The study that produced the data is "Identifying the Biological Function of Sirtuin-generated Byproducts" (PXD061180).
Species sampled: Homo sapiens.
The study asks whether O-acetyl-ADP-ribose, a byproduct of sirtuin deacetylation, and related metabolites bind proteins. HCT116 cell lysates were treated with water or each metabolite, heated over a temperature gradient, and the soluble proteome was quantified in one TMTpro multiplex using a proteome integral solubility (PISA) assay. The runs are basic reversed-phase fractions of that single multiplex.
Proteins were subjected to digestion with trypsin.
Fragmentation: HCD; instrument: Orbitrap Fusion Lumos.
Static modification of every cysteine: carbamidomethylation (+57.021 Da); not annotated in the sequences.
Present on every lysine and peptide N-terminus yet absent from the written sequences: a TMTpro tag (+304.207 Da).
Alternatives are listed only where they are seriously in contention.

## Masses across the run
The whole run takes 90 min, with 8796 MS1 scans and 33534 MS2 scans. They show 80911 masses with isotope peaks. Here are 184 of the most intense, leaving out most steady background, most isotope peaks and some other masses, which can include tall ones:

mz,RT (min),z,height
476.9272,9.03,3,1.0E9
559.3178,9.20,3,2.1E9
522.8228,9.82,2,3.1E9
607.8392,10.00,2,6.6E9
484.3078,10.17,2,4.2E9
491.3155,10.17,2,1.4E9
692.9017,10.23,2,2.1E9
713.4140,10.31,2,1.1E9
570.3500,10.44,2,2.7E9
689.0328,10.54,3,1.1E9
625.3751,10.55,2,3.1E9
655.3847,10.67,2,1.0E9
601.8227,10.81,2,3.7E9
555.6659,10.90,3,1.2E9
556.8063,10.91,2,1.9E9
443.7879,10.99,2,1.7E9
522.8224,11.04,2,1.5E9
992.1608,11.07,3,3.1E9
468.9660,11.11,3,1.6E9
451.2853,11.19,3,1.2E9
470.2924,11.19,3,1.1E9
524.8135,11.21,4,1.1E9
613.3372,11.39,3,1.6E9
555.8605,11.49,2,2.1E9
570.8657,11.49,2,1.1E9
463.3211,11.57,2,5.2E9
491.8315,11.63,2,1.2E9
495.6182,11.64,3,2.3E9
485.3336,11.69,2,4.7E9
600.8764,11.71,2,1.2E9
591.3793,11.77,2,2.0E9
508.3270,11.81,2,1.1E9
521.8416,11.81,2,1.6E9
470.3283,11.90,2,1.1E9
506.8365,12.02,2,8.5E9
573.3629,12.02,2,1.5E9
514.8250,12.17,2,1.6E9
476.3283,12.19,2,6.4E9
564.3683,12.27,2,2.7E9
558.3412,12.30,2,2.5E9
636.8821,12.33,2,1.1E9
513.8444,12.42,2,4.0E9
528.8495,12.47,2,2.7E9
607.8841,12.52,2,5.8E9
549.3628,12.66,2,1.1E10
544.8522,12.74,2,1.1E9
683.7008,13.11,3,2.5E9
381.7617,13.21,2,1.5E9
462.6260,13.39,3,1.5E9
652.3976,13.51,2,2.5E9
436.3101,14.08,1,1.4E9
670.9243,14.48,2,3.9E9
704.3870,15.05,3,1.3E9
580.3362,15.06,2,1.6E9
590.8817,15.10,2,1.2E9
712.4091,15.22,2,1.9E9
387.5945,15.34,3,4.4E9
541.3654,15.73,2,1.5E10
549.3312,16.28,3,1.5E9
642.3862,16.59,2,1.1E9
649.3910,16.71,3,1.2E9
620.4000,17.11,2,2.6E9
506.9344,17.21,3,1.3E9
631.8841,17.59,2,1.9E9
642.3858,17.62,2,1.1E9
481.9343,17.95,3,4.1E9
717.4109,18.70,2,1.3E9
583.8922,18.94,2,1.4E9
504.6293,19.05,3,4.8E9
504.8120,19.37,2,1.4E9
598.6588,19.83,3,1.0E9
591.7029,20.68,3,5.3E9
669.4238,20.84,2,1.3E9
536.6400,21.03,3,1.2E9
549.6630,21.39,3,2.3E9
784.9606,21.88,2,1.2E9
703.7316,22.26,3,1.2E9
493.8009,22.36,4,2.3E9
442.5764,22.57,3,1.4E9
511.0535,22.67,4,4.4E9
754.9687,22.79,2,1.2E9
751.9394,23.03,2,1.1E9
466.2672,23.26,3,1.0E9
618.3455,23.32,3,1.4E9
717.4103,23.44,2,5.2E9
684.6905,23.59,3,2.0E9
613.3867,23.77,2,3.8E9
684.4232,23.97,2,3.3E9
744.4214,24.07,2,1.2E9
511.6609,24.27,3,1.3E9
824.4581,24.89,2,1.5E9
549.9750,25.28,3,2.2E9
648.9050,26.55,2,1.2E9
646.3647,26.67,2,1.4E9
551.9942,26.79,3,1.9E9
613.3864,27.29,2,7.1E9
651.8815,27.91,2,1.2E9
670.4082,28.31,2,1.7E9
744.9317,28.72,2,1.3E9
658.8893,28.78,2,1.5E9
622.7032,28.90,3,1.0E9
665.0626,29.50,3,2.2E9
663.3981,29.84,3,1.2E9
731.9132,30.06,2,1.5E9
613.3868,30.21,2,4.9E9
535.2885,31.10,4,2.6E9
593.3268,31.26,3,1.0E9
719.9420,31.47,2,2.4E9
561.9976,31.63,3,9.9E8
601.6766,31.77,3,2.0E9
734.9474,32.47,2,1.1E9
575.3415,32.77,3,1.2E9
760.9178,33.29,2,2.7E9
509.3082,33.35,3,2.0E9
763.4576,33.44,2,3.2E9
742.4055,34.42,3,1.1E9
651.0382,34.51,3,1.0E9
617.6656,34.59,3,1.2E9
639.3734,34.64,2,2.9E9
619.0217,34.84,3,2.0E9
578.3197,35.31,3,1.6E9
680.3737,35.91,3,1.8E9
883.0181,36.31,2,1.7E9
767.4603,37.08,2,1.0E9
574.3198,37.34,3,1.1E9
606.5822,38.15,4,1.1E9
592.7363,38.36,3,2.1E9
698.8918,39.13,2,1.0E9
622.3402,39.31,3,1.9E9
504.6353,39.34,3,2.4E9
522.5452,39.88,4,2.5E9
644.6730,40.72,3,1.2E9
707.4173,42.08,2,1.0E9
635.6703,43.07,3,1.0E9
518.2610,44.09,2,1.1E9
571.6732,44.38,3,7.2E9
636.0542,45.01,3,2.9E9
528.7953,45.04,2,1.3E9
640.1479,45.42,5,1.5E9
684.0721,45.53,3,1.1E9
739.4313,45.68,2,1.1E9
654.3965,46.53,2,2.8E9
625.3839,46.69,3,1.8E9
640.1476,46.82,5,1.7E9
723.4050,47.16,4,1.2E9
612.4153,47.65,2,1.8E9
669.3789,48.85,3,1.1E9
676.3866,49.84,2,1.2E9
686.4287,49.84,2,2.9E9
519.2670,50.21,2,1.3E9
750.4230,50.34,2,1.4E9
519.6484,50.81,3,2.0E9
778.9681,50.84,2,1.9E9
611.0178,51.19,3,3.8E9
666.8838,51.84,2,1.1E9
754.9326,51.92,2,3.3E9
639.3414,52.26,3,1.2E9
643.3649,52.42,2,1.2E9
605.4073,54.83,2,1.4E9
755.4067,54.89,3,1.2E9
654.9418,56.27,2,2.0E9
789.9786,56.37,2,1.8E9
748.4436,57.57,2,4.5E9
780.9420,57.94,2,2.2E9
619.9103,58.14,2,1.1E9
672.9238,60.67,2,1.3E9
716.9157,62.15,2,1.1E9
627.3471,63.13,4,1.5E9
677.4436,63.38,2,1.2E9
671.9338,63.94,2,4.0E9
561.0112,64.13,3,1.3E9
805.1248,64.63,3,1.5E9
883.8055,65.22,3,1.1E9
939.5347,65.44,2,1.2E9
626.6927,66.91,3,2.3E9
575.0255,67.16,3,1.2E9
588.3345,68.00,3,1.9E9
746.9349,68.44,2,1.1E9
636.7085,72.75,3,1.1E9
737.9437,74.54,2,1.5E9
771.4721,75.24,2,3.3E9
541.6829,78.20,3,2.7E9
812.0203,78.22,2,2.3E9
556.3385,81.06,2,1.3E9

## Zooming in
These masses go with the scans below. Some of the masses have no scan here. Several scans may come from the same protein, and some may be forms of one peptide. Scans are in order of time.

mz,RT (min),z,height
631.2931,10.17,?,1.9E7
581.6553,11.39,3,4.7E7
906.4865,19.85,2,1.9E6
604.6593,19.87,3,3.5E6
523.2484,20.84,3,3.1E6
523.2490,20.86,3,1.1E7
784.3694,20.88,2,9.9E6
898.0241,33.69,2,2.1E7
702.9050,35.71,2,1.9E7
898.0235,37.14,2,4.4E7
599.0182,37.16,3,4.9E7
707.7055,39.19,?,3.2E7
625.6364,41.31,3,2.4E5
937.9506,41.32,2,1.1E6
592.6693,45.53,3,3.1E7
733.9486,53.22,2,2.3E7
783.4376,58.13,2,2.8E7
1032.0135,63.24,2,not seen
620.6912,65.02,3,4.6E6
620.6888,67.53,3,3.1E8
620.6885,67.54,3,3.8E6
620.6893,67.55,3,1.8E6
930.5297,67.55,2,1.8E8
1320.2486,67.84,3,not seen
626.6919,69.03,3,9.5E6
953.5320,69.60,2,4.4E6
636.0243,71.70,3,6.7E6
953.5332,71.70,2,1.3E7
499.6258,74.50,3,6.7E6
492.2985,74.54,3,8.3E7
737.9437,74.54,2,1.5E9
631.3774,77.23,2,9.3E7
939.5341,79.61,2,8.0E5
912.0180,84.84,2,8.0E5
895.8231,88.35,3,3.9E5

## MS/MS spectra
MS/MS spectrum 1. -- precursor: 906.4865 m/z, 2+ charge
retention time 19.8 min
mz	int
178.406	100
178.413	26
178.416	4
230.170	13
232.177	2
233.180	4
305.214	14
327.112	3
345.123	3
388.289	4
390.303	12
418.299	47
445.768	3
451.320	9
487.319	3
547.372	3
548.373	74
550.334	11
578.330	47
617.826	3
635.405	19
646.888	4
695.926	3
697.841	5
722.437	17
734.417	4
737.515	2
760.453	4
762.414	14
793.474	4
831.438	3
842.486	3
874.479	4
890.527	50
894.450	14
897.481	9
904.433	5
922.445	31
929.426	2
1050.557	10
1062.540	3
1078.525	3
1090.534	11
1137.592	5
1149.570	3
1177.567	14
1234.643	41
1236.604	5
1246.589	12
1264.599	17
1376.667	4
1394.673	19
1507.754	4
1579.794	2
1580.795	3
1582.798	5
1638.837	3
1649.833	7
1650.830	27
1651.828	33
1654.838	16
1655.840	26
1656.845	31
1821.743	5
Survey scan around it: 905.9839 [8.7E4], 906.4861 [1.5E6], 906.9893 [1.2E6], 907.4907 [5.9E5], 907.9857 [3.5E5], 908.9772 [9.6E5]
Call: LCPSCPASSPK (0.99)
Protein: Insulin receptor substrate 2 (IRS2, Q9Y4H2)
Peak annotations: y1+ +K (451.320) | y2+ +P (548.373) | y3+ +S (635.405) | y4+ +S (722.437) | y5+ +A (793.474) | y6+ +P (890.527) | y6++ (445.768) | y7+ +C (1050.557) | y8+ +S (1137.592) | y9+ +P (1234.643) | y9++ (617.826) | y10+ +C (1394.673) | y10++ (697.841) | b1+ +L (418.299) | b2+ +C (578.330) | b4+ +PS (762.414) | b5+ +C (922.445) | b7+ +PA (1090.534) | b8+ +S (1177.567) | b9+ +S (1264.599) | y10-H2O+ (1376.667) | b5-H2O+ (904.433) | b9-H2O+ (1246.589) | a1+ (390.303) | a2+ (550.334) | a4+ (734.417) | a5+ (894.450) | a7+ (1062.540) | a8+ (1149.570) | a9+ (1236.604) | parent-H2O++ (897.481) | CPS-H2O internal (327.112) | CPS internal (345.123) | intact tag (305.214)

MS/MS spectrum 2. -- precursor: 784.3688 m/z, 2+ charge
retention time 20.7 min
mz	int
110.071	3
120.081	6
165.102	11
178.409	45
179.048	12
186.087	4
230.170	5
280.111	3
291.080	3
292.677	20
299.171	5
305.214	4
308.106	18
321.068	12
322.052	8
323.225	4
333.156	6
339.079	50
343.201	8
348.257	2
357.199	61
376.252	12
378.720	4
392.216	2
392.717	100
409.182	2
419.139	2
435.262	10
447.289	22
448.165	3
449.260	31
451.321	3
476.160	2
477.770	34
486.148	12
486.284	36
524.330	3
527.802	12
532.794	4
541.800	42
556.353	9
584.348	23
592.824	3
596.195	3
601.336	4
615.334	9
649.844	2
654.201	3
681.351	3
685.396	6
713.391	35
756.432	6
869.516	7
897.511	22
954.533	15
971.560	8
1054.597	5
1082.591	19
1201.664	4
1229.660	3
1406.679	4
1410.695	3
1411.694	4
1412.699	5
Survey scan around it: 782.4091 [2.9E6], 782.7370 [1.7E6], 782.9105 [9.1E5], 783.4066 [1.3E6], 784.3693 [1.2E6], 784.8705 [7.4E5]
Call: AAHEALGQFCC (0.99)
Protein: Importin-4 (IPO4, Q8TEX9)
Peak annotations: y1+ +C (179.048) | y2+ +C (339.079) | y3+ +F (486.148) | b1+ +A (376.252) | b2+ +A (447.289) | b3+ +H (584.348) | b4+ +E (713.391) | b5++ +A (392.717) | b6+ +L (897.511) | b6++ (449.260) | b7+ +G (954.533) | b7++ (477.770) | b8+ +Q (1082.591) | b8++ (541.800) | b9+ +F (1229.660) | b9++ (615.334) | y2-H2O+ (321.068) | y4-H2O+ (596.195) | y5-NH3+ (654.201) | b8-H2O++ (532.794) | a1+ (348.257) | a3+ (556.353) | a4+ (685.396) | a6+ (869.516) | a8+ (1054.597) | a9+ (1201.664) | GQ internal (186.087) | FC-CO internal (280.111) | LGQ internal (299.171) | FC internal (308.106) | GQF internal (333.156) | AHEA internal (409.182) | H immonium (110.071) | F immonium (120.081) | intact tag (305.214)

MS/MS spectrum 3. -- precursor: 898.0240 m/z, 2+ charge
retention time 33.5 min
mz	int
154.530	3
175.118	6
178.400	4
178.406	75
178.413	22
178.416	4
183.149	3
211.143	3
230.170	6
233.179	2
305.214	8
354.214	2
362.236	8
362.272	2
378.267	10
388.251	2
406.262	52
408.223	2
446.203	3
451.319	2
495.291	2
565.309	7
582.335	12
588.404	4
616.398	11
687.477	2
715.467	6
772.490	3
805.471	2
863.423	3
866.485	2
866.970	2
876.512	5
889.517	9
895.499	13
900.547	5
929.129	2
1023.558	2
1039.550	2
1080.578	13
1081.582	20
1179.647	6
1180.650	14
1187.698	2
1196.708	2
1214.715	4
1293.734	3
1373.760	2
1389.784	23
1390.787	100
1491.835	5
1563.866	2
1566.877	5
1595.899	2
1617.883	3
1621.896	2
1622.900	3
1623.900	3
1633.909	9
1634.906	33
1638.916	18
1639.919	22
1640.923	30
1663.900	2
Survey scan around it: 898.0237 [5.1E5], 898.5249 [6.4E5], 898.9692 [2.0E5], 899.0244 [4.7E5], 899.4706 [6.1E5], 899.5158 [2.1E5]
Call: TPIVGQP(+15.99)SIPGGPVR (0.70)
Protein: Alpha-2-HS-glycoprotein (AHSG, P12763, Bos taurus), a common contaminant, if the peptide is right
Peak annotations: y1+ +R (175.118) | y6+ (582.335) | y9+ +P(+15.99)SI (895.499) | y10+ +Q (1023.558) | y11+ +G (1080.578) | y12+ +V (1179.647) | y14+ +PI (1389.784) | b1+ +T (406.262) | b3+ +PI (616.398) | b4+ +V (715.467) | b5+ +G (772.490) | b6+ +Q (900.547) | y3-NH3+ (354.214) | y6-NH3+ (565.309) | b10-NH3+ (1293.734) | a1+ (378.267) | a3+ (588.404) | parent-NH3++ (889.517) | PGGPV internal (408.223) | PIVGQ internal (495.291) | intact tag (305.214)

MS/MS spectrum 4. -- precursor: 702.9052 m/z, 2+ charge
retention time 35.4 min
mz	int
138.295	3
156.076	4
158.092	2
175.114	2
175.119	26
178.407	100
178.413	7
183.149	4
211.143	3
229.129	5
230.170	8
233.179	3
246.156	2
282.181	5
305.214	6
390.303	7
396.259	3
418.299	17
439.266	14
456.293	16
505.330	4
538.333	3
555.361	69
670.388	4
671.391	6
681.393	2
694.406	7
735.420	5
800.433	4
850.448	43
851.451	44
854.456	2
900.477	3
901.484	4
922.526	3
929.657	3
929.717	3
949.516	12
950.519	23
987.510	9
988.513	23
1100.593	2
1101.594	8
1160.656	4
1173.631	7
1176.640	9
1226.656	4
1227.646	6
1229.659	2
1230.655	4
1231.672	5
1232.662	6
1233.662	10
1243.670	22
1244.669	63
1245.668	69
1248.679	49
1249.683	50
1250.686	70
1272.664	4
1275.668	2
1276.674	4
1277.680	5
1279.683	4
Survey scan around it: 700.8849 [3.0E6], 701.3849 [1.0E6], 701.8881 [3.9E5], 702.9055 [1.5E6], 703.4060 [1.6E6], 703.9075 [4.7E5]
Call: LSTEDVPLAR (0.99)
Protein: Importin-4 (IPO4, Q8TEX9)
Peak annotations: y1+ +R (175.119) | y2+ +A (246.156) | y4+ +PL (456.293) | y5+ +V (555.361) | y6+ +D (670.388) | y8+ +TE (900.477) | y9+ +S (987.510) | b1+ +L (418.299) | b2+ +S (505.330) | b4+ +TE (735.420) | b5+ +D (850.448) | b6+ +V (949.516) | y1-NH3+ (158.092) | y2-NH3+ (229.129) | y4-NH3+ (439.266) | y5-NH3+ (538.333) | a1+ (390.303) | PLA internal (282.181) | intact tag (305.214) | b5+ M+1 (851.451)

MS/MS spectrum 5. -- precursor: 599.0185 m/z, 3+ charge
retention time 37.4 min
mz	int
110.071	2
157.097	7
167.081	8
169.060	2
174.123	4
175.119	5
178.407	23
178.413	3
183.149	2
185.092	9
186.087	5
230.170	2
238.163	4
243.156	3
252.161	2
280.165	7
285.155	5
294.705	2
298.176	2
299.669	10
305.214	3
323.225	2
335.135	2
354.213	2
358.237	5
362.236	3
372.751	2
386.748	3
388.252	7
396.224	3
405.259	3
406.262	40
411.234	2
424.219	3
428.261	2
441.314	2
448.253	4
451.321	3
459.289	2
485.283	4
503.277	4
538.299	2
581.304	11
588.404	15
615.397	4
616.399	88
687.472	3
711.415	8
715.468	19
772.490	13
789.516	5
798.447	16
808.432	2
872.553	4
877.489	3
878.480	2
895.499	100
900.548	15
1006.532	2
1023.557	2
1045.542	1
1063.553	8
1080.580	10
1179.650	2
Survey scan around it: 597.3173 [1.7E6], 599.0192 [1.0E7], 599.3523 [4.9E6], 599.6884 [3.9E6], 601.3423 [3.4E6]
Call: TPIVGQPSIP(+15.99)GGPVR (0.90)
Protein: Alpha-2-HS-glycoprotein (AHSG, P12763, Bos taurus), a common contaminant
Peak annotations: y1+ +R (175.119) | y4+ +GPV (428.261) | y5+ +G (485.283) | y6++ +P(+15.99) (299.669) | y7+ +I (711.415) | y8+ +S (798.447) | y9+ +P (895.499) | y9++ (448.253) | y10+ +Q (1023.557) | y11+ +G (1080.580) | y12+ +V (1179.650) | b1+ +T (406.262) | b3+ +PI (616.399) | b4+ +V (715.468) | b5+ +G (772.490) | b6+ +Q (900.548) | y3-NH3+ (354.213) | y4-NH3+ (411.234) | y6-NH3+ (581.304) | y9-H2O+ (877.489) | y9-NH3+ (878.480) | y10-NH3+ (1006.532) | y10-H2O++ (503.277) | y11-NH3+ (1063.553) | a3+ (588.404) | a4+ (687.472) | a6+ (872.553) | VG internal (157.097) | PS-H2O internal (167.081) | PS internal (185.092) | GQ internal (186.087) | PSI-H2O internal (280.165) | VGQ internal (285.155) | PSI internal (298.176) | P(+15.99)GGPV internal (424.219) | intact tag (305.214)

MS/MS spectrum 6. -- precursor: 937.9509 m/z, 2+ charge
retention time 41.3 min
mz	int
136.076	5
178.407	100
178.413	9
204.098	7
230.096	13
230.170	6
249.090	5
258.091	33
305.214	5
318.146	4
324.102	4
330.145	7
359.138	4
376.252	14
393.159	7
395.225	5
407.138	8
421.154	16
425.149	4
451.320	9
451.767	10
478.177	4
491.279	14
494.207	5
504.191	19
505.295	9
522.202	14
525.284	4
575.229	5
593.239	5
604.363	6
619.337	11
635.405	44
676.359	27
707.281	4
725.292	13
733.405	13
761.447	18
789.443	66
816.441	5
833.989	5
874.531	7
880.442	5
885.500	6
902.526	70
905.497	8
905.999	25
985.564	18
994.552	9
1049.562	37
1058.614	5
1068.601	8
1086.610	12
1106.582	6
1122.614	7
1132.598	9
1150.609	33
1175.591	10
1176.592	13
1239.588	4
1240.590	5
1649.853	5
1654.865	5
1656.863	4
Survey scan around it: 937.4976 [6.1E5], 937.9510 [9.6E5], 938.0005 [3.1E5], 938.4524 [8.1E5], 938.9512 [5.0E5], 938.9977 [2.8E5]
Call: AENGLLM(+15.99)TPCYTAN (0.99)
Protein: Ribosomal protein S6 kinase alpha-1 (RPS6KA1, Q15418) (or a close relative)
Peak annotations: y2+ +AN (204.098) | y6+ (725.292) | b1+ +A (376.252) | b2+ +E (505.295) | b3+ +N (619.337) | b4+ +G (676.359) | b5+ +L (789.443) | b6+ +L (902.526) | b7+ +M(+15.99) (1049.562) | b8+ +T (1150.609) | y6-H2O+ (707.281) | b6-NH3+ (885.500) | b7-CH4SO+ (985.564) | b8-CH4SO+ (1086.610) | b8-H2O+ (1132.598) | a5+ (761.447) | a6+ (874.531) | a8+ (1122.614) | TPC internal (359.138) | CYT-H2O internal (407.138) | PCY internal (421.154) | CYT internal (425.149) | TPCY internal (522.202) | PCYTA internal (593.239) | Y immonium (136.076) | intact tag (305.214)

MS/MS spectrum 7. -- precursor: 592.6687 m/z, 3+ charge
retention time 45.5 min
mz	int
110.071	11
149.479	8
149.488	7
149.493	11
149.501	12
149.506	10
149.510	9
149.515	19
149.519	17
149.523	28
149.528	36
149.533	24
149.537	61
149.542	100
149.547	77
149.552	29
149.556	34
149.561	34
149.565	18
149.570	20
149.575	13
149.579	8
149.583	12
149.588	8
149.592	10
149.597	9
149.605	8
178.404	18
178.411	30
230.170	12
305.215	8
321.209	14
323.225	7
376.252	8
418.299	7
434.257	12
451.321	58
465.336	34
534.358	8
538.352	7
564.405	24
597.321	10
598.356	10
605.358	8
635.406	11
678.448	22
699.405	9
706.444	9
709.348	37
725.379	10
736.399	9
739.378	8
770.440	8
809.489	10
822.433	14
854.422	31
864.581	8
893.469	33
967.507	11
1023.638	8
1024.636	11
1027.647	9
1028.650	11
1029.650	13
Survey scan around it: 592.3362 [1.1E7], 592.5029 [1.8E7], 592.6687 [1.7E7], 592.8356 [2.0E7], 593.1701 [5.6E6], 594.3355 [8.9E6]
Call: EYQELMNIK (0.99)
Protein: Keratin, type II cytoskeletal 75 (KRT75, O95678) (or a close relative), a common contaminant
Peak annotations: y1+ +K (451.321) | y2+ +I (564.405) | y3+ +N (678.448) | y4+ +M (809.489) | b1+ +E (434.257) | b2+ +Y (597.321) | b3+ +Q (725.379) | b4+ +E (854.422) | b5+ +L (967.507) | intact tag (305.215)

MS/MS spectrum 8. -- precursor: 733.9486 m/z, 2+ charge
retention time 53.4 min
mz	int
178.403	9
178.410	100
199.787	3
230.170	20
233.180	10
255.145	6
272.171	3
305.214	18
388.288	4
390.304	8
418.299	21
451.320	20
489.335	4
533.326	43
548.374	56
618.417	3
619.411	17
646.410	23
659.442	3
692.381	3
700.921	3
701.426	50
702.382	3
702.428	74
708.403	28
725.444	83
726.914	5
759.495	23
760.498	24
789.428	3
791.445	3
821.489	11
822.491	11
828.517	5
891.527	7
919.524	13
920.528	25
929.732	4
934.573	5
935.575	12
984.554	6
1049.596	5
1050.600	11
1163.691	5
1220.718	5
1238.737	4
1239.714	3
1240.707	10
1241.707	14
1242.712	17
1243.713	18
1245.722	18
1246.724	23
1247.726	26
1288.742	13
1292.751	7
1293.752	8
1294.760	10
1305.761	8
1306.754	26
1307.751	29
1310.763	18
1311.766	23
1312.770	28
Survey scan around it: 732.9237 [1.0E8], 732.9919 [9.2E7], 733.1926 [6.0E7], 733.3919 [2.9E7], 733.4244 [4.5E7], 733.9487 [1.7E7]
Call: LDIICPK (0.99)
Protein: Ephrin-B2 (EFNB2, P52799)
Peak annotations: y1+ +K (451.320) | y2+ +P (548.374) | y3+ +C (708.403) | y4+ +I (821.489) | y5+ +I (934.573) | y6+ +D (1049.596) | b1+ +L (418.299) | b2+ +D (533.326) | b3+ +I (646.410) | b4+ +I (759.495) | b5+ +C (919.524) | a1+ (390.304) | a3+ (618.417) | a5+ (891.527) | intact tag (305.214) | y4+ M+1 (822.491)

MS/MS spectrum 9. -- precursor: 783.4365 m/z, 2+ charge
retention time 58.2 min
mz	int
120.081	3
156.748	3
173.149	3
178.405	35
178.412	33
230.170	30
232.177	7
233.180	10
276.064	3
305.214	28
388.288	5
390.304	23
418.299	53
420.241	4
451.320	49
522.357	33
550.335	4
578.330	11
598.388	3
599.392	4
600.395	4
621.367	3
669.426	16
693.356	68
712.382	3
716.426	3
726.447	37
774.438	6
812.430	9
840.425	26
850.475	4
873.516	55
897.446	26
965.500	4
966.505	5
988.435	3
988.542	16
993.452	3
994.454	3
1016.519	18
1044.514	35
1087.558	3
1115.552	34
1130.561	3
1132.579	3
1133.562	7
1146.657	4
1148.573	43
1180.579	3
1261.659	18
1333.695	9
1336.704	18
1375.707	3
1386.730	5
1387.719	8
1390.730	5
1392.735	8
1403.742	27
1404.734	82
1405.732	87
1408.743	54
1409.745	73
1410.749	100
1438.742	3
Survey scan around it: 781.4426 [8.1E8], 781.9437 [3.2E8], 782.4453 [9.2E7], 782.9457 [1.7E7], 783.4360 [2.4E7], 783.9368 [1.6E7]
Call: ICDFGFAK (0.90); LCDFGFAK (0.10)
Protein: Ribosomal protein S6 kinase alpha-1 (RPS6KA1, Q15418) (or a close relative)
Peak annotations (top candidate): y1+ +K (451.320) | y2+ +A (522.357) | y3+ +F (669.426) | y4+ +G (726.447) | y5+ +F (873.516) | y6+ +D (988.542) | y7+ +C (1148.573) | b1+ +I (418.299) | b2+ +C (578.330) | b3+ +D (693.356) | b4+ +F (840.425) | b5+ +G (897.446) | b6+ +F (1044.514) | b7+ +A (1115.552) | y7-H2O+ (1130.561) | a1+ (390.304) | a2+ (550.335) | a4+ (812.430) | a6+ (1016.519) | a7+ (1087.558) | parent-H2O++ (774.438) | CD internal (276.064) | F immonium (120.081) | intact tag (305.214)

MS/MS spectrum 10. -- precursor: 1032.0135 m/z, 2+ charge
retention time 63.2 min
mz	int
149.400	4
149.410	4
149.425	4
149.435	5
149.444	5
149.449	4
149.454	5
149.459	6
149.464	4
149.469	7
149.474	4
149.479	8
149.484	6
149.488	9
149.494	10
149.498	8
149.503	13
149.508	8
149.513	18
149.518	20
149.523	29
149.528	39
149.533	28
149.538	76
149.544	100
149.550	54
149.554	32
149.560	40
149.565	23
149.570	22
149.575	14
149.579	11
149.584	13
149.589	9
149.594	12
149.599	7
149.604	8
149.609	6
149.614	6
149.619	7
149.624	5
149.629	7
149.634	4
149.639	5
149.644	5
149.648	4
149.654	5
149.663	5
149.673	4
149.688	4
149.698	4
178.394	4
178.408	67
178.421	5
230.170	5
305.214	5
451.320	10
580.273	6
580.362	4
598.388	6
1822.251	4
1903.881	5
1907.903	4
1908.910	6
Call: CDFTQMSQYFK (0.90)
Protein: DNA topoisomerase 1 (TOP1, P11387)
Peak annotations: y1+ +K (451.320) | y2+ +F (598.388) | b2+ +CD (580.273) | intact tag (305.214)

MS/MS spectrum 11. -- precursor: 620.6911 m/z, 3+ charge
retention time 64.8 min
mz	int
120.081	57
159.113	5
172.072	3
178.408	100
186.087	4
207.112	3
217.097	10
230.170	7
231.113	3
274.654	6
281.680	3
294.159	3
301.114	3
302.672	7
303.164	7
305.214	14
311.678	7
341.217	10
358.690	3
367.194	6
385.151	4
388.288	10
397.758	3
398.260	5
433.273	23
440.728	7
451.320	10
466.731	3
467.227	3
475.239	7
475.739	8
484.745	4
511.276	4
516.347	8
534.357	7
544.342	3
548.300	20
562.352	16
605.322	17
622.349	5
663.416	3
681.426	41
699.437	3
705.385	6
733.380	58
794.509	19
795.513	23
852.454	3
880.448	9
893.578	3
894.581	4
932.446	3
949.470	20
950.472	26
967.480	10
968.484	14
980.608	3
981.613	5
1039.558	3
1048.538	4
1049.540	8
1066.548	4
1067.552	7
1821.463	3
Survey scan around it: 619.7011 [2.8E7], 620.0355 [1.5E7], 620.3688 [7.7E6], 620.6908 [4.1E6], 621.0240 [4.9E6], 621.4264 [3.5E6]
Call: QDGQFSVLFT(-18.01)K (0.90)
Protein: Alpha-2-HS-glycoprotein (AHSG, P12763, Bos taurus), a common contaminant
Peak annotations: y1+ +K (451.320) | y2+ +T(-18.01) (534.357) | y3+ +F (681.426) | y3++ (341.217) | y4+ +L (794.509) | y4++ (397.758) | y5+ +V (893.578) | y6+ +S (980.608) | b1+ +Q (433.273) | b2+ +D (548.300) | b3+ +G (605.322) | b4+ +Q (733.380) | b5+ +F (880.448) | b6+ +S (967.480) | b7+ +V (1066.548) | y2-H2O+ (516.347) | y3-H2O+ (663.416) | y10-H2O++ (705.385) | b6-H2O+ (949.470) | b7-H2O+ (1048.538) | a5+ (852.454) | GQ internal (186.087) | FT(-18.01) internal (231.113) | DGQ internal (301.114) | F immonium (120.081) | intact tag (305.214)

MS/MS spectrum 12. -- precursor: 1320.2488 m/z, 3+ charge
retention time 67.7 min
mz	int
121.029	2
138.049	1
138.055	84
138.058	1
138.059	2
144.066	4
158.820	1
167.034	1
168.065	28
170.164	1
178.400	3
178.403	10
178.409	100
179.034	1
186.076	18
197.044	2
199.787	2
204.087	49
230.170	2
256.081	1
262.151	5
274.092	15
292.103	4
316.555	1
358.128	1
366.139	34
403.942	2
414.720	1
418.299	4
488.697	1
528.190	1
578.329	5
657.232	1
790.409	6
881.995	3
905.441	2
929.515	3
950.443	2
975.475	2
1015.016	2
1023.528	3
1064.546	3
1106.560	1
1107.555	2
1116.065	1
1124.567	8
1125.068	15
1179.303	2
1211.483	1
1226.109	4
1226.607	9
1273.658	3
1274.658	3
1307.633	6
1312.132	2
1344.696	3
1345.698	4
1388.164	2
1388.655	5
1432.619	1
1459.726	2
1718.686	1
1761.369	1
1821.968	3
Call: LCPDCPLLAPLN(+1913.68)DSR (0.90)
Protein: Alpha-2-HS-glycoprotein (AHSG, P12763, Bos taurus), a common contaminant
Peak annotations: y2+ +SR (262.151) | b1+ +L (418.299) | b2+ +C (578.329) | b4+ +PD (790.409) | b5+ +C (950.443) | b8+ +PLL (1273.658) | b9+ +A (1344.696) | ox HexNAc fragment (138.055) | ox HexNAc fragment (144.066) | ox HexNAc-2H2O (168.065) | ox HexNAc-H2O (186.076) | ox HexNAc (204.087) | ox NeuAc-H2O (274.092) | ox NeuAc (292.103) | ox HexHexNAc (366.139) | ox Hex2HexNAc (528.190) | ox HexHexNAcNeuAc (657.232) | Y1++ (1124.567) | Y2++ (1226.109) | Y4++ (1388.164) | Y1++ M+1 (1125.068) | Y2++ M+1 (1226.607) | b8+ M+1 (1274.658) | b9+ M+1 (1345.698) | Y4++ M+1 (1388.655)

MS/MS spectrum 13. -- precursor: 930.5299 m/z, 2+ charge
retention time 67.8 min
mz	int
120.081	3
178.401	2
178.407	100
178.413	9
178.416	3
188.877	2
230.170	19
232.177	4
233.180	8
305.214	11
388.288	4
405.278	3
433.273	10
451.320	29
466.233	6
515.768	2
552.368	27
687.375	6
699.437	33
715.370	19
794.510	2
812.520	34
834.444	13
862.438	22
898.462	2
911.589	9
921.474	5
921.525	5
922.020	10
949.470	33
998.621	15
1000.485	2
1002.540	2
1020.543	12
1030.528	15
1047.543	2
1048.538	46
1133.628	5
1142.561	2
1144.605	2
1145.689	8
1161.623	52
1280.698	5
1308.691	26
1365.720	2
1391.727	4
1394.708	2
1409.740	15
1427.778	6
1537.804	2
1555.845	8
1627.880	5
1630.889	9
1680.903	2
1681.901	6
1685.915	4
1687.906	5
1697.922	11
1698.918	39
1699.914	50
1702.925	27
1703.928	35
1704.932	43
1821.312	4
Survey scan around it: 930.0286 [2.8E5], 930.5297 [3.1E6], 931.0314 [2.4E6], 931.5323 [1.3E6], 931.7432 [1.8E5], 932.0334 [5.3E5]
Call: QD(-18.01)GQFSVLFTK (0.85)
Protein: Alpha-2-HS-glycoprotein (AHSG, P12763, Bos taurus), a common contaminant
Peak annotations: y1+ +K (451.320) | y2+ +T (552.368) | y3+ +F (699.437) | y4+ +L (812.520) | y5+ +V (911.589) | y6+ +S (998.621) | y7+ +F (1145.689) | y10+ +D(-18.01)GQ (1427.778) | b1+ +Q (433.273) | b4+ +D(-18.01)GQ (715.370) | b5+ +F (862.438) | b6+ +S (949.470) | b7+ +V (1048.538) | b8+ +L (1161.623) | b9+ +F (1308.691) | b10+ +T (1409.740) | y4-H2O+ (794.510) | b7-H2O+ (1030.528) | b8-NH3+ (1144.605) | b10-H2O+ (1391.727) | a1+ (405.278) | a4+ (687.375) | a5+ (834.444) | a6+ (921.474) | a7+ (1020.543) | a8+ (1133.628) | a9+ (1280.698) | parent-H2O++ (921.525) | parent-NH3++ (922.020) | F immonium (120.081) | intact tag (305.214)

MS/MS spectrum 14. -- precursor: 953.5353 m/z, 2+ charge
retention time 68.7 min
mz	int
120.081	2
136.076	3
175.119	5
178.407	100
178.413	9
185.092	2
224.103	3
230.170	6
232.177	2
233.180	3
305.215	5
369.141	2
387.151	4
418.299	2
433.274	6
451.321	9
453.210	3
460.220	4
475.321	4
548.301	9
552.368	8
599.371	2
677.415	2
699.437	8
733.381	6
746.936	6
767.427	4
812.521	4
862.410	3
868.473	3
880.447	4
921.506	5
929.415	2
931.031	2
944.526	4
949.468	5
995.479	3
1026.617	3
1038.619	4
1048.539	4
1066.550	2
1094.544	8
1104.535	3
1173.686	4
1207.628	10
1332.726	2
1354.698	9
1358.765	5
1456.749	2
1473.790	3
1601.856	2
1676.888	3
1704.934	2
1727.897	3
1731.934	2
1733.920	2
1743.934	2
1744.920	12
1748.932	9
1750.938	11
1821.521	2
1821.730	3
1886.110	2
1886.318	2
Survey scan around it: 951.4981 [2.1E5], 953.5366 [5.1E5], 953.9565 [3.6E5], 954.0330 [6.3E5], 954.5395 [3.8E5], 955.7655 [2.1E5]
Compared with scan 11, the neutral mass is about 46.00 Da heavier. The peaks in common include scan 11's b1+, b2+, b4+, b5+ and y1+. Shifted by that mass: scan 11's y6+ to 1026.617.
Call: QDGQFS(+27.99)VLFTK (0.85)
Protein: Alpha-2-HS-glycoprotein (AHSG, P12763, Bos taurus), a common contaminant
Peak annotations: y1+ +K (451.321) | y2+ +T (552.368) | y3+ +F (699.437) | y4+ +L (812.521) | y6+ +S(+27.99)V (1026.617) | y7+ +F (1173.686) | y9+ +GQ (1358.765) | y10+ +D (1473.790) | b1+ +Q (433.274) | b2+ +D (548.301) | b4+ +GQ (733.381) | b5+ +F (880.447) | b6+ +S(+27.99) (995.479) | b7+ +V (1094.544) | b8+ +L (1207.628) | b9+ +F (1354.698) | a7+ (1066.550) | parent-H2O++ (944.526) | F immonium (120.081) | intact tag (305.215)

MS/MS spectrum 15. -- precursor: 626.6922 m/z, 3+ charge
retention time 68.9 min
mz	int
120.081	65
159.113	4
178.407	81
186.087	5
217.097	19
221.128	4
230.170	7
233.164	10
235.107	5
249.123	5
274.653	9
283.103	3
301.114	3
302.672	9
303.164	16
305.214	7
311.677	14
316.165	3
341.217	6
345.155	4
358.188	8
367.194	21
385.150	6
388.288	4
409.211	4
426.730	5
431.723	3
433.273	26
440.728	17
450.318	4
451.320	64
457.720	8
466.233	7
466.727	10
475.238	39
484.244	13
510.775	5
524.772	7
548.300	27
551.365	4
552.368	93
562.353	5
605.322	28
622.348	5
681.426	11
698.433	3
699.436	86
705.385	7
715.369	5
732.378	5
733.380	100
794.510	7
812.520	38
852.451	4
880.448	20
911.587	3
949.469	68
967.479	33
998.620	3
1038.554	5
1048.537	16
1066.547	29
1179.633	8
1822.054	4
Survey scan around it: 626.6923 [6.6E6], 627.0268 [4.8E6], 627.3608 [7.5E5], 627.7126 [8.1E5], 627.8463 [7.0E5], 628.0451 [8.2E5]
Against scan 11, the neutral mass is about 18.00 Da heavier. Recurring here: scan 11's b1+, b2+, b3+, b4+, b5+, b6+, b7+ and y1+. Moved by the same mass: that scan's y2+ to 552.368, y3+ to 699.436, y4+ to 812.520, y5+ to 911.587, y6+ to 998.620.
Call: QDGQFSVLFTK (0.99)
Protein: Alpha-2-HS-glycoprotein (AHSG, P12763, Bos taurus), a common contaminant
Peak annotations: y1+ +K (451.320) | y2+ +T (552.368) | y3+ +F (699.436) | y4+ +L (812.520) | y5+ +V (911.587) | y6+ +S (998.620) | b1+ +Q (433.273) | b2+ +D (548.300) | b3+ +G (605.322) | b4+ +Q (733.380) | b5+ +F (880.448) | b6+ +S (967.479) | b7+ +V (1066.547) | b8+ +L (1179.633) | y3-H2O+ (681.426) | y3-H2O++ (341.217) | y4-H2O+ (794.510) | b4-H2O+ (715.369) | b6-H2O+ (949.469) | b7-H2O+ (1048.537) | a4+ (705.385) | a5+ (852.451) | a7+ (1038.554) | GQ internal (186.087) | FS-H2O internal (217.097) | FT-CO internal (221.128) | FS internal (235.107) | FT internal (249.123) | DGQ internal (301.114) | F immonium (120.081) | intact tag (305.214)

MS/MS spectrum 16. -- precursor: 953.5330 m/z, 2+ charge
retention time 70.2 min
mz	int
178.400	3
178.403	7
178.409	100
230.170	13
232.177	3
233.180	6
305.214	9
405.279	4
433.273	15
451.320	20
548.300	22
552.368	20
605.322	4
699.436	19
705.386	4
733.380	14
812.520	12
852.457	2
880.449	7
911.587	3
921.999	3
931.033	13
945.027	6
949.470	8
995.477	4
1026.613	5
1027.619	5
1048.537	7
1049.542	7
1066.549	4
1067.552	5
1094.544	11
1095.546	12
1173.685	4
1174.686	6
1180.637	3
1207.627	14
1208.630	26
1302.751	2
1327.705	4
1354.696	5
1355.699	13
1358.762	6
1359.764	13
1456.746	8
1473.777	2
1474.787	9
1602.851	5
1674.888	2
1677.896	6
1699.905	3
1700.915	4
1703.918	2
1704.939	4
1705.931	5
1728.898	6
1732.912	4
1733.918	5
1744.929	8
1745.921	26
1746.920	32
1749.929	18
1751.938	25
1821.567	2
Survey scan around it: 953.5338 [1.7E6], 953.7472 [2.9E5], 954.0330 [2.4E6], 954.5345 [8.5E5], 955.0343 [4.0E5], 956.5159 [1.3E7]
Same precursor as scan 14, but 2 min later. The peaks in common include that scan's b9+, y1+, y2+, y3+, y4+, y6+, y7+ and y9+.
Call: QDGQFS(+27.99)VLFTK (0.90)
Protein: Alpha-2-HS-glycoprotein (AHSG, P12763, Bos taurus), a common contaminant
Peak annotations: y1+ +K (451.320) | y2+ +T (552.368) | y3+ +F (699.436) | y4+ +L (812.520) | y5+ +V (911.587) | y6+ +S(+27.99) (1026.613) | y7+ +F (1173.685) | y9+ +GQ (1358.762) | b1+ +Q (433.273) | b2+ +D (548.300) | b3+ +G (605.322) | b4+ +Q (733.380) | b5+ +F (880.449) | b6+ +S(+27.99) (995.477) | b7+ +V (1094.544) | b8+ +L (1207.627) | b9+ +F (1354.696) | a1+ (405.279) | a4+ (705.386) | a5+ (852.457) | a7+ (1066.549) | parent-NH3++ (945.027) | intact tag (305.214) | y6+ M+1 (1027.619) | a7+ M+1 (1067.552) | b7+ M+1 (1095.546) | y7+ M+1 (1174.686)

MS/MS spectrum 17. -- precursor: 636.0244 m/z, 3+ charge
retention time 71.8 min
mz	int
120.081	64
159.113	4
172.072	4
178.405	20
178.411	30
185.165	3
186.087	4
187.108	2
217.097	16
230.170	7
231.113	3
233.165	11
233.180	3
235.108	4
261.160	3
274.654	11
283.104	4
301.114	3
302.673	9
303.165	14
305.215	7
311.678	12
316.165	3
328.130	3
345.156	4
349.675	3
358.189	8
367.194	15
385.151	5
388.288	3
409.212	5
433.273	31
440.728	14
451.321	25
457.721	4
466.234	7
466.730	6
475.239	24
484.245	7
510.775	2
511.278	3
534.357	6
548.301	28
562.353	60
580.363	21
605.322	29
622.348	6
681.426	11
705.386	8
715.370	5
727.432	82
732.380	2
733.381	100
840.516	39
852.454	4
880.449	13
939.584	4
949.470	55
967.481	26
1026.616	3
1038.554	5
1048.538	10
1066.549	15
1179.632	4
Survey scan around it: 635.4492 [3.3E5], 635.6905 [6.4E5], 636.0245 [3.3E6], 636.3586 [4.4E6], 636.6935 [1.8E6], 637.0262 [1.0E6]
Same neutral mass as scan 16, at another charge, but 2 min later. A modification may sit on another residue here, which would move the fragments between the two sites. Recurring here: scan 16's b1+, b2+, b3+, b4+, b5+, y1+ and y6+.
Call: QDGQFSVLFT(+27.99)K (0.90)
Protein: Alpha-2-HS-glycoprotein (AHSG, P12763, Bos taurus), a common contaminant
Peak annotations: y1+ +K (451.321) | y2+ +T(+27.99) (580.363) | y3+ +F (727.432) | y4+ +L (840.516) | y5+ +V (939.584) | y6+ +S (1026.616) | b1+ +Q (433.273) | b2+ +D (548.301) | b3+ +G (605.322) | b4+ +Q (733.381) | b5+ +F (880.449) | b6+ +S (967.481) | b7+ +V (1066.549) | b8+ +L (1179.632) | y2-H2O+ (562.353) | b4-H2O+ (715.370) | b6-H2O+ (949.470) | b7-H2O+ (1048.538) | a4+ (705.386) | a5+ (852.454) | a7+ (1038.554) | SV-CO internal (159.113) | GQ internal (186.087) | SV internal (187.108) | FS-H2O internal (217.097) | LF-CO internal (233.165) | FS internal (235.108) | LF internal (261.160) | DGQ internal (301.114) | F immonium (120.081) | intact tag (305.215)

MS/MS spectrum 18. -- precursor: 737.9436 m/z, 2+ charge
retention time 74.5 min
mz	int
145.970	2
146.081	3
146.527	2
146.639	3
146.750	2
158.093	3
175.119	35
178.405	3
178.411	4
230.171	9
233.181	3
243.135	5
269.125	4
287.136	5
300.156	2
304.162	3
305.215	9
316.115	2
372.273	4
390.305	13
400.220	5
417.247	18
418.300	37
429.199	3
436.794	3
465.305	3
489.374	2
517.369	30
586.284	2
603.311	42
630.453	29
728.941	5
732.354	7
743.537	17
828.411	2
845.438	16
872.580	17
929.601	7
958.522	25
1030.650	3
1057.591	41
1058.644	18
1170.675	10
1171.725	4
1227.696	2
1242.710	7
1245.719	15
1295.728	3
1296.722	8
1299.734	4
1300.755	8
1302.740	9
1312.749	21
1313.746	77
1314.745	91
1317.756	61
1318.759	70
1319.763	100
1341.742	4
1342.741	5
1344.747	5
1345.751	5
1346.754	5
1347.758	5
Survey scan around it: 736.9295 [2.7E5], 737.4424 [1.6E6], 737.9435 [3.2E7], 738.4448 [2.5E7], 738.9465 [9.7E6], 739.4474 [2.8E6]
Call: LVILEGELER (0.99)
Protein: Tropomyosin alpha-4 chain (TPM4, P67936) (or a close relative)
Peak annotations: y1+ +R (175.119) | y2+ +E (304.162) | y3+ +L (417.247) | y5+ +GE (603.311) | y6+ +E (732.354) | y7+ +L (845.438) | y8+ +I (958.522) | y9+ +V (1057.591) | b1+ +L (418.300) | b2+ +V (517.369) | b3+ +I (630.453) | b4+ +L (743.537) | b5+ +E (872.580) | b6+ +G (929.601) | b7+ +E (1058.644) | b8+ +L (1171.725) | y1-NH3+ (158.093) | y2-NH3+ (287.136) | y3-NH3+ (400.220) | y5-NH3+ (586.284) | y7-NH3+ (828.411) | a1+ (390.305) | a2+ (489.374) | a7+ (1030.650) | parent-H2O++ (728.941) | LE internal (243.135) | LEG internal (300.156) | EGE internal (316.115) | LEGE internal (429.199) | intact tag (305.215)

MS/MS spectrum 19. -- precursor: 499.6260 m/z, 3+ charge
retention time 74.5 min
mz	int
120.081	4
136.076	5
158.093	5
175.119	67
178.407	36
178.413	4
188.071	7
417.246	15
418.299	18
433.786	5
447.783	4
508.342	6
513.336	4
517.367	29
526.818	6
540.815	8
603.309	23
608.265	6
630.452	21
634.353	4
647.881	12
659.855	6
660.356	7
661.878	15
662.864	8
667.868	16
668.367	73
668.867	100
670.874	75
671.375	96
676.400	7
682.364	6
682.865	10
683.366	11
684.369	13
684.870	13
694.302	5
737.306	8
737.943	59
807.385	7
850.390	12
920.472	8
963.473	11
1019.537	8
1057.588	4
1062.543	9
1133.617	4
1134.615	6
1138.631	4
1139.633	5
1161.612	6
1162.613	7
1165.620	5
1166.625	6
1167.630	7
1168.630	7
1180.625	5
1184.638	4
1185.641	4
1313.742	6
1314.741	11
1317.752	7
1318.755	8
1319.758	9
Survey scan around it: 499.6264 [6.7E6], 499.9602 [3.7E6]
Relative to scan 18, this peptide measures about 21.98 Da heavier. Shared peaks include scan 18's b1+, b2+, b3+, y1+, y3+ and y5+.
Call: LVILEGELER with a sodium ion in place of a proton (+21.982 Da) (unlocalised) (0.90)
Protein: Tropomyosin alpha-4 chain (TPM4, P67936) (or a close relative)
Peak annotations: y1+ +R (175.119) | y3+ +LE (417.246) | y5+ +GE (603.309) | b1+ +L (418.299) | b2+ +V (517.367) | b3+ +I (630.452) | y1-NH3+ (158.093) | y6-NH3+ (737.306) | y7-NH3+ (850.390) | y8-NH3+ (963.473) | y9-NH3+ (1062.543)

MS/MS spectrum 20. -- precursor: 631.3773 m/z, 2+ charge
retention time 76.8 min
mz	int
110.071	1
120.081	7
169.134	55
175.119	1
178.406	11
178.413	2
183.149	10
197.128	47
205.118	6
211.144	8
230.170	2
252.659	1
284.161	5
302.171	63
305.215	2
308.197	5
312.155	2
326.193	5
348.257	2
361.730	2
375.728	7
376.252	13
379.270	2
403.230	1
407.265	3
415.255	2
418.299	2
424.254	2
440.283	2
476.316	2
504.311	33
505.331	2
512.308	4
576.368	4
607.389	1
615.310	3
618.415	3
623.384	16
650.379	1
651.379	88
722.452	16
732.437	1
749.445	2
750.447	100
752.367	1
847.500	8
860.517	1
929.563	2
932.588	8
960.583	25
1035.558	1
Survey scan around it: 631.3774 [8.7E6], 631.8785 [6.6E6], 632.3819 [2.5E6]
Call: AQFVPLPVS (0.99)
Protein: Alpha-2-HS-glycoprotein (AHSG, P12763, Bos taurus), a common contaminant
Peak annotations: y2+ +VS (205.118) | y3+ +P (302.171) | y4+ +L (415.255) | y5+ +P (512.308) | b1+ +A (376.252) | b2+ +Q (504.311) | b3+ +F (651.379) | b4+ +V (750.447) | b5+ +P (847.500) | b6+ +L (960.583) | y3-H2O+ (284.161) | b4-H2O+ (732.437) | a1+ (348.257) | a2+ (476.316) | a3+ (623.384) | a4+ (722.452) | a6+ (932.588) | VP-CO internal (169.134) | PL-CO internal (183.149) | VP internal (197.128) | PL internal (211.144) | PLP internal (308.197) | VPLP internal (407.265) | F immonium (120.081) | intact tag (305.215)

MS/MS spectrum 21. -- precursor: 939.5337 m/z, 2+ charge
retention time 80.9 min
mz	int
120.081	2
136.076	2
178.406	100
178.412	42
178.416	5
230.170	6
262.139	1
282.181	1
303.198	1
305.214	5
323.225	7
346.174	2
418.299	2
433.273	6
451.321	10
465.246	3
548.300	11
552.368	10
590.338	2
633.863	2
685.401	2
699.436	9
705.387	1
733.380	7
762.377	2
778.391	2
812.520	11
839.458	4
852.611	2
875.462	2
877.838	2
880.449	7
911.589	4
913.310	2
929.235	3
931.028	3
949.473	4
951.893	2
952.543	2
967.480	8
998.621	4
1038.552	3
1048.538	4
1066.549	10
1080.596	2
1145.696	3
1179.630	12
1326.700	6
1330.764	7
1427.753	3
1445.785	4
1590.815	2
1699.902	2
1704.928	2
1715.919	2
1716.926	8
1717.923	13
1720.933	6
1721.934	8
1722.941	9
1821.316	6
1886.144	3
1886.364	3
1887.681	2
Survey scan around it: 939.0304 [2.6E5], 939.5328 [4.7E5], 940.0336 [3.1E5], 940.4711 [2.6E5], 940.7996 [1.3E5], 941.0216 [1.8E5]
Same neutral mass as scan 15, in a different charge state, but 12 min later. Shared peaks include that scan's b7+, b8+, y1+, y2+, y3+, y4+, y5+ and y6+.
Call: QDGQFSVLFTK (0.99)
Protein: Alpha-2-HS-glycoprotein (AHSG, P12763, Bos taurus), a common contaminant
Peak annotations: y1+ +K (451.321) | y2+ +T (552.368) | y3+ +F (699.436) | y4+ +L (812.520) | y5+ +V (911.589) | y6+ +S (998.621) | y7+ +F (1145.696) | y9+ +GQ (1330.764) | y10+ +D (1445.785) | b1+ +Q (433.273) | b2+ +D (548.300) | b4+ +GQ (733.380) | b5+ +F (880.449) | b6+ +S (967.480) | b7+ +V (1066.549) | b8+ +L (1179.630) | b9+ +F (1326.700) | b10+ +T (1427.753) | b6-H2O+ (949.473) | b7-H2O+ (1048.538) | a4+ (705.387) | a7+ (1038.552) | parent-NH3++ (931.028) | F immonium (120.081) | intact tag (305.214)

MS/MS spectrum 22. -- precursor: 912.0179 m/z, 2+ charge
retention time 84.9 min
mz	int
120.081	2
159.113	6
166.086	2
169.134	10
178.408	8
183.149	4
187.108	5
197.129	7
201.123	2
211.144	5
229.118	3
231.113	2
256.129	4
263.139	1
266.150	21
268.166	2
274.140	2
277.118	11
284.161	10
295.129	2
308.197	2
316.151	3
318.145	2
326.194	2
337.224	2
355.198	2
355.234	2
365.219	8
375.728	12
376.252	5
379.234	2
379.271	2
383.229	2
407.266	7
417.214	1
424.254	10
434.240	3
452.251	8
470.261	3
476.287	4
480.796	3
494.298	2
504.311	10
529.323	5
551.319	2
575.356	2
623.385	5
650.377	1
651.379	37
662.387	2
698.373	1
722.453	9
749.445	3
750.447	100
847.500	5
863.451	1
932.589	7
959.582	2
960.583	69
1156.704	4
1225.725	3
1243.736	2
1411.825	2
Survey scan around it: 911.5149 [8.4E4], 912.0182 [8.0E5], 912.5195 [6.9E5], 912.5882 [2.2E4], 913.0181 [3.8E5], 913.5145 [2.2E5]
Relative to scan 20, this peptide measures about 561.28 Da heavier. Recurring here: scan 20's b1+, b2+, b3+, b4+, b5+ and b6+. Shifted by that mass: scan 20's y3+ to 863.451 (y8+ here).
Call: AQFVPLPVSVSVEF (0.99)
Protein: Alpha-2-HS-glycoprotein (AHSG, P12763, Bos taurus), a common contaminant
Peak annotations: y1+ +F (166.086) | y2+ +E (295.129) | y8+ (863.451) | b1+ +A (376.252) | b2+ +Q (504.311) | b3+ +F (651.379) | b4+ +V (750.447) | b5+ +P (847.500) | b6+ +L (960.583) | b8+ +PV (1156.704) | b9+ +S (1243.736) | y2-H2O+ (277.118) | b9-H2O+ (1225.725) | b11-H2O+ (1411.825) | a3+ (623.385) | a4+ (722.453) | a6+ (932.589) | VS-CO internal (159.113) | VP-CO internal (169.134) | PL-CO internal (183.149) | VS internal (187.108) | VP internal (197.129) | VE-CO internal (201.123) | PL internal (211.144) | VE internal (229.118) | SVS-H2O internal (256.129) | PVS-H2O internal (266.150) | SVS internal (274.140) | PVS internal (284.161) | PLP internal (308.197) | SVE internal (316.151) | PVSV internal (383.229) | VPLP internal (407.266) | PVSVS internal (470.261) | PLPVS internal (494.298) | F immonium (120.081)

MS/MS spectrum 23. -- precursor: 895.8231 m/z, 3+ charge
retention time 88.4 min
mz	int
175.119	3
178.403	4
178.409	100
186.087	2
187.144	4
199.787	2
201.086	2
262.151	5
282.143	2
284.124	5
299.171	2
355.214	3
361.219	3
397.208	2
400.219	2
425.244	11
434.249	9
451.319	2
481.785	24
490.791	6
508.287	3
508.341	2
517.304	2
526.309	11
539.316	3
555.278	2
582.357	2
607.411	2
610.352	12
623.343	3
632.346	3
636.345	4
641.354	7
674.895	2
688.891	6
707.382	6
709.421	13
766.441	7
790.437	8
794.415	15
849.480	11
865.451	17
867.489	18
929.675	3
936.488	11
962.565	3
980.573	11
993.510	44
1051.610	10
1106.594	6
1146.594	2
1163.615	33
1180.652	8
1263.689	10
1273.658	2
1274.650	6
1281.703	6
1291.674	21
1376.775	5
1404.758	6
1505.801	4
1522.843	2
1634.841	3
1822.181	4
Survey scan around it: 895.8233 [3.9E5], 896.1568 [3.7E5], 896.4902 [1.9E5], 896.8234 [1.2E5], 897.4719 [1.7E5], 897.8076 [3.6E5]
Call: SFAVGTLAETIQGLGAASAQFVSR (0.99)
Protein: Importin-4 (IPO4, Q8TEX9)
Peak annotations: y1+ +R (175.119) | y2+ +S (262.151) | y3+ +V (361.219) | y4+ +F (508.287) | y5+ +Q (636.345) | y6+ +A (707.382) | y7+ +S (794.415) | y8+ +A (865.451) | y9+ +A (936.488) | y10+ +G (993.510) | y11+ +L (1106.594) | y12+ +G (1163.615) | y13+ +Q (1291.674) | y14+ +I (1404.758) | y15+ +T (1505.801) | y16+ +E (1634.841) | b2+ +SF (539.316) | b3+ +A (610.352) | b4+ +V (709.421) | b5+ +G (766.441) | b6+ +T (867.489) | b7+ +L (980.573) | b8+ +A (1051.610) | b9+ +E (1180.652) | b10+ +T (1281.703) | b12+ +IQ (1522.843) | y12-NH3+ (1146.594) | y13-H2O+ (1273.658) | y13-NH3+ (1274.650) | b6-H2O+ (849.480) | b7-H2O+ (962.565) | b10-H2O+ (1263.689) | b11-H2O+ (1376.775) | a3+ (582.357) | QG internal (186.087) | AE internal (201.086) | IQG internal (299.171) | TIQG internal (400.219)

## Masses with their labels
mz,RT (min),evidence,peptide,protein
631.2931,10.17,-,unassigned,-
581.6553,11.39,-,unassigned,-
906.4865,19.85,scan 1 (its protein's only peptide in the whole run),LCPSCPASSPK,IRS2 (rests on one peptide)
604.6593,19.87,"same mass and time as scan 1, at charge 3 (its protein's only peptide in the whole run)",LCPSCPASSPK,IRS2 (rests on one peptide)
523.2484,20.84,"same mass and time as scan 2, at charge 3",AAHEALGQFCC,IPO4
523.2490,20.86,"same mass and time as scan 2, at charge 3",AAHEALGQFCC,IPO4
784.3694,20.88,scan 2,AAHEALGQFCC,IPO4
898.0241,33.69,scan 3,TPIVGQP(+15.99)SIPGGPVR (uncertain),"AHSG of Bos taurus, a contaminant, if the peptide is right"
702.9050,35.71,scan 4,LSTEDVPLAR,IPO4
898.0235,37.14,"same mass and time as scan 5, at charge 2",TPIVGQPSIP(+15.99)GGPVR,"AHSG of Bos taurus, a contaminant"
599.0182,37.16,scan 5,TPIVGQPSIP(+15.99)GGPVR,"AHSG of Bos taurus, a contaminant"
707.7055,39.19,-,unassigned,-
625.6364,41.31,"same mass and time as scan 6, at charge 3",AENGLLM(+15.99)TPCYTAN,RPS6KA1 (or a close relative)
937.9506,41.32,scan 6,AENGLLM(+15.99)TPCYTAN,RPS6KA1 (or a close relative)
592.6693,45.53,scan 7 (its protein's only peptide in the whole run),EYQELMNIK,"KRT75 (or a close relative), a contaminant (rests on one peptide)"
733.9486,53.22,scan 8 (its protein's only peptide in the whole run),LDIICPK,EFNB2 (rests on one peptide)
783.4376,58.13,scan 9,ICDFGFAK,RPS6KA1 (or a close relative)
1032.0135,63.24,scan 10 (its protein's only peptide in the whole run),CDFTQMSQYFK,TOP1 (rests on one peptide)
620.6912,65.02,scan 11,QDGQFSVLFT(-18.01)K,"AHSG of Bos taurus, a contaminant"
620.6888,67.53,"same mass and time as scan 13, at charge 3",QD(-18.01)GQFSVLFTK,"AHSG of Bos taurus, a contaminant"
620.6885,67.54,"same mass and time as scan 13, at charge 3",QD(-18.01)GQFSVLFTK,"AHSG of Bos taurus, a contaminant"
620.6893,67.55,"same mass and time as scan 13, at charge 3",QD(-18.01)GQFSVLFTK,"AHSG of Bos taurus, a contaminant"
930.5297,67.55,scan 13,QD(-18.01)GQFSVLFTK,"AHSG of Bos taurus, a contaminant"
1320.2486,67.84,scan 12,LCPDCPLLAPLN(+1913.68)DSR,"AHSG of Bos taurus, a contaminant"
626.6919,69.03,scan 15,QDGQFSVLFTK,"AHSG of Bos taurus, a contaminant"
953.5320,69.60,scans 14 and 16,QDGQFS(+27.99)VLFTK,"AHSG of Bos taurus, a contaminant"
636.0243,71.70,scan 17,QDGQFSVLFT(+27.99)K,"AHSG of Bos taurus, a contaminant"
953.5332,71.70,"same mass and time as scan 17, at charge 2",QDGQFSVLFT(+27.99)K,"AHSG of Bos taurus, a contaminant"
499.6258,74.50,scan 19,LVILEGELER with a sodium ion in place of a proton (+21.982 Da) (unlocalised),TPM4 (or a close relative)
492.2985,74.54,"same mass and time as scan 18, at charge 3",LVILEGELER,TPM4 (or a close relative)
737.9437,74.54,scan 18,LVILEGELER,TPM4 (or a close relative)
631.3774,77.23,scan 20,AQFVPLPVS,"AHSG of Bos taurus, a contaminant"
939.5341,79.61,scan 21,QDGQFSVLFTK,"AHSG of Bos taurus, a contaminant"
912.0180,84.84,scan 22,AQFVPLPVSVSVEF,"AHSG of Bos taurus, a contaminant"
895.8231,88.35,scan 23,SFAVGTLAETIQGLGAASAQFVSR,IPO4

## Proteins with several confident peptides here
- Scans 2, 4 and 23: 3 peptides of Importin-4 (IPO4, Q8TEX9). These scans cover residues 191-200, 716-726 and 876-899 of its 1081 residues.
- Scans 5, 11, 12, 13, 14, 15, 16, 17, 20, 21 and 22: 5 peptides of Alpha-2-HS-glycoprotein (AHSG, P12763, Bos taurus), a common contaminant. These scans cover residues 121-131, 145-159, 188-201 and 334-348 of its 359 residues. Scan 3 may belong here too.
- Scans 6 and 9: 2 peptides of Ribosomal protein S6 kinase alpha-1 (RPS6KA1, Q15418). These scans cover residues 555-562 and 566-579 of its 735 residues. Each could also come from a close relative.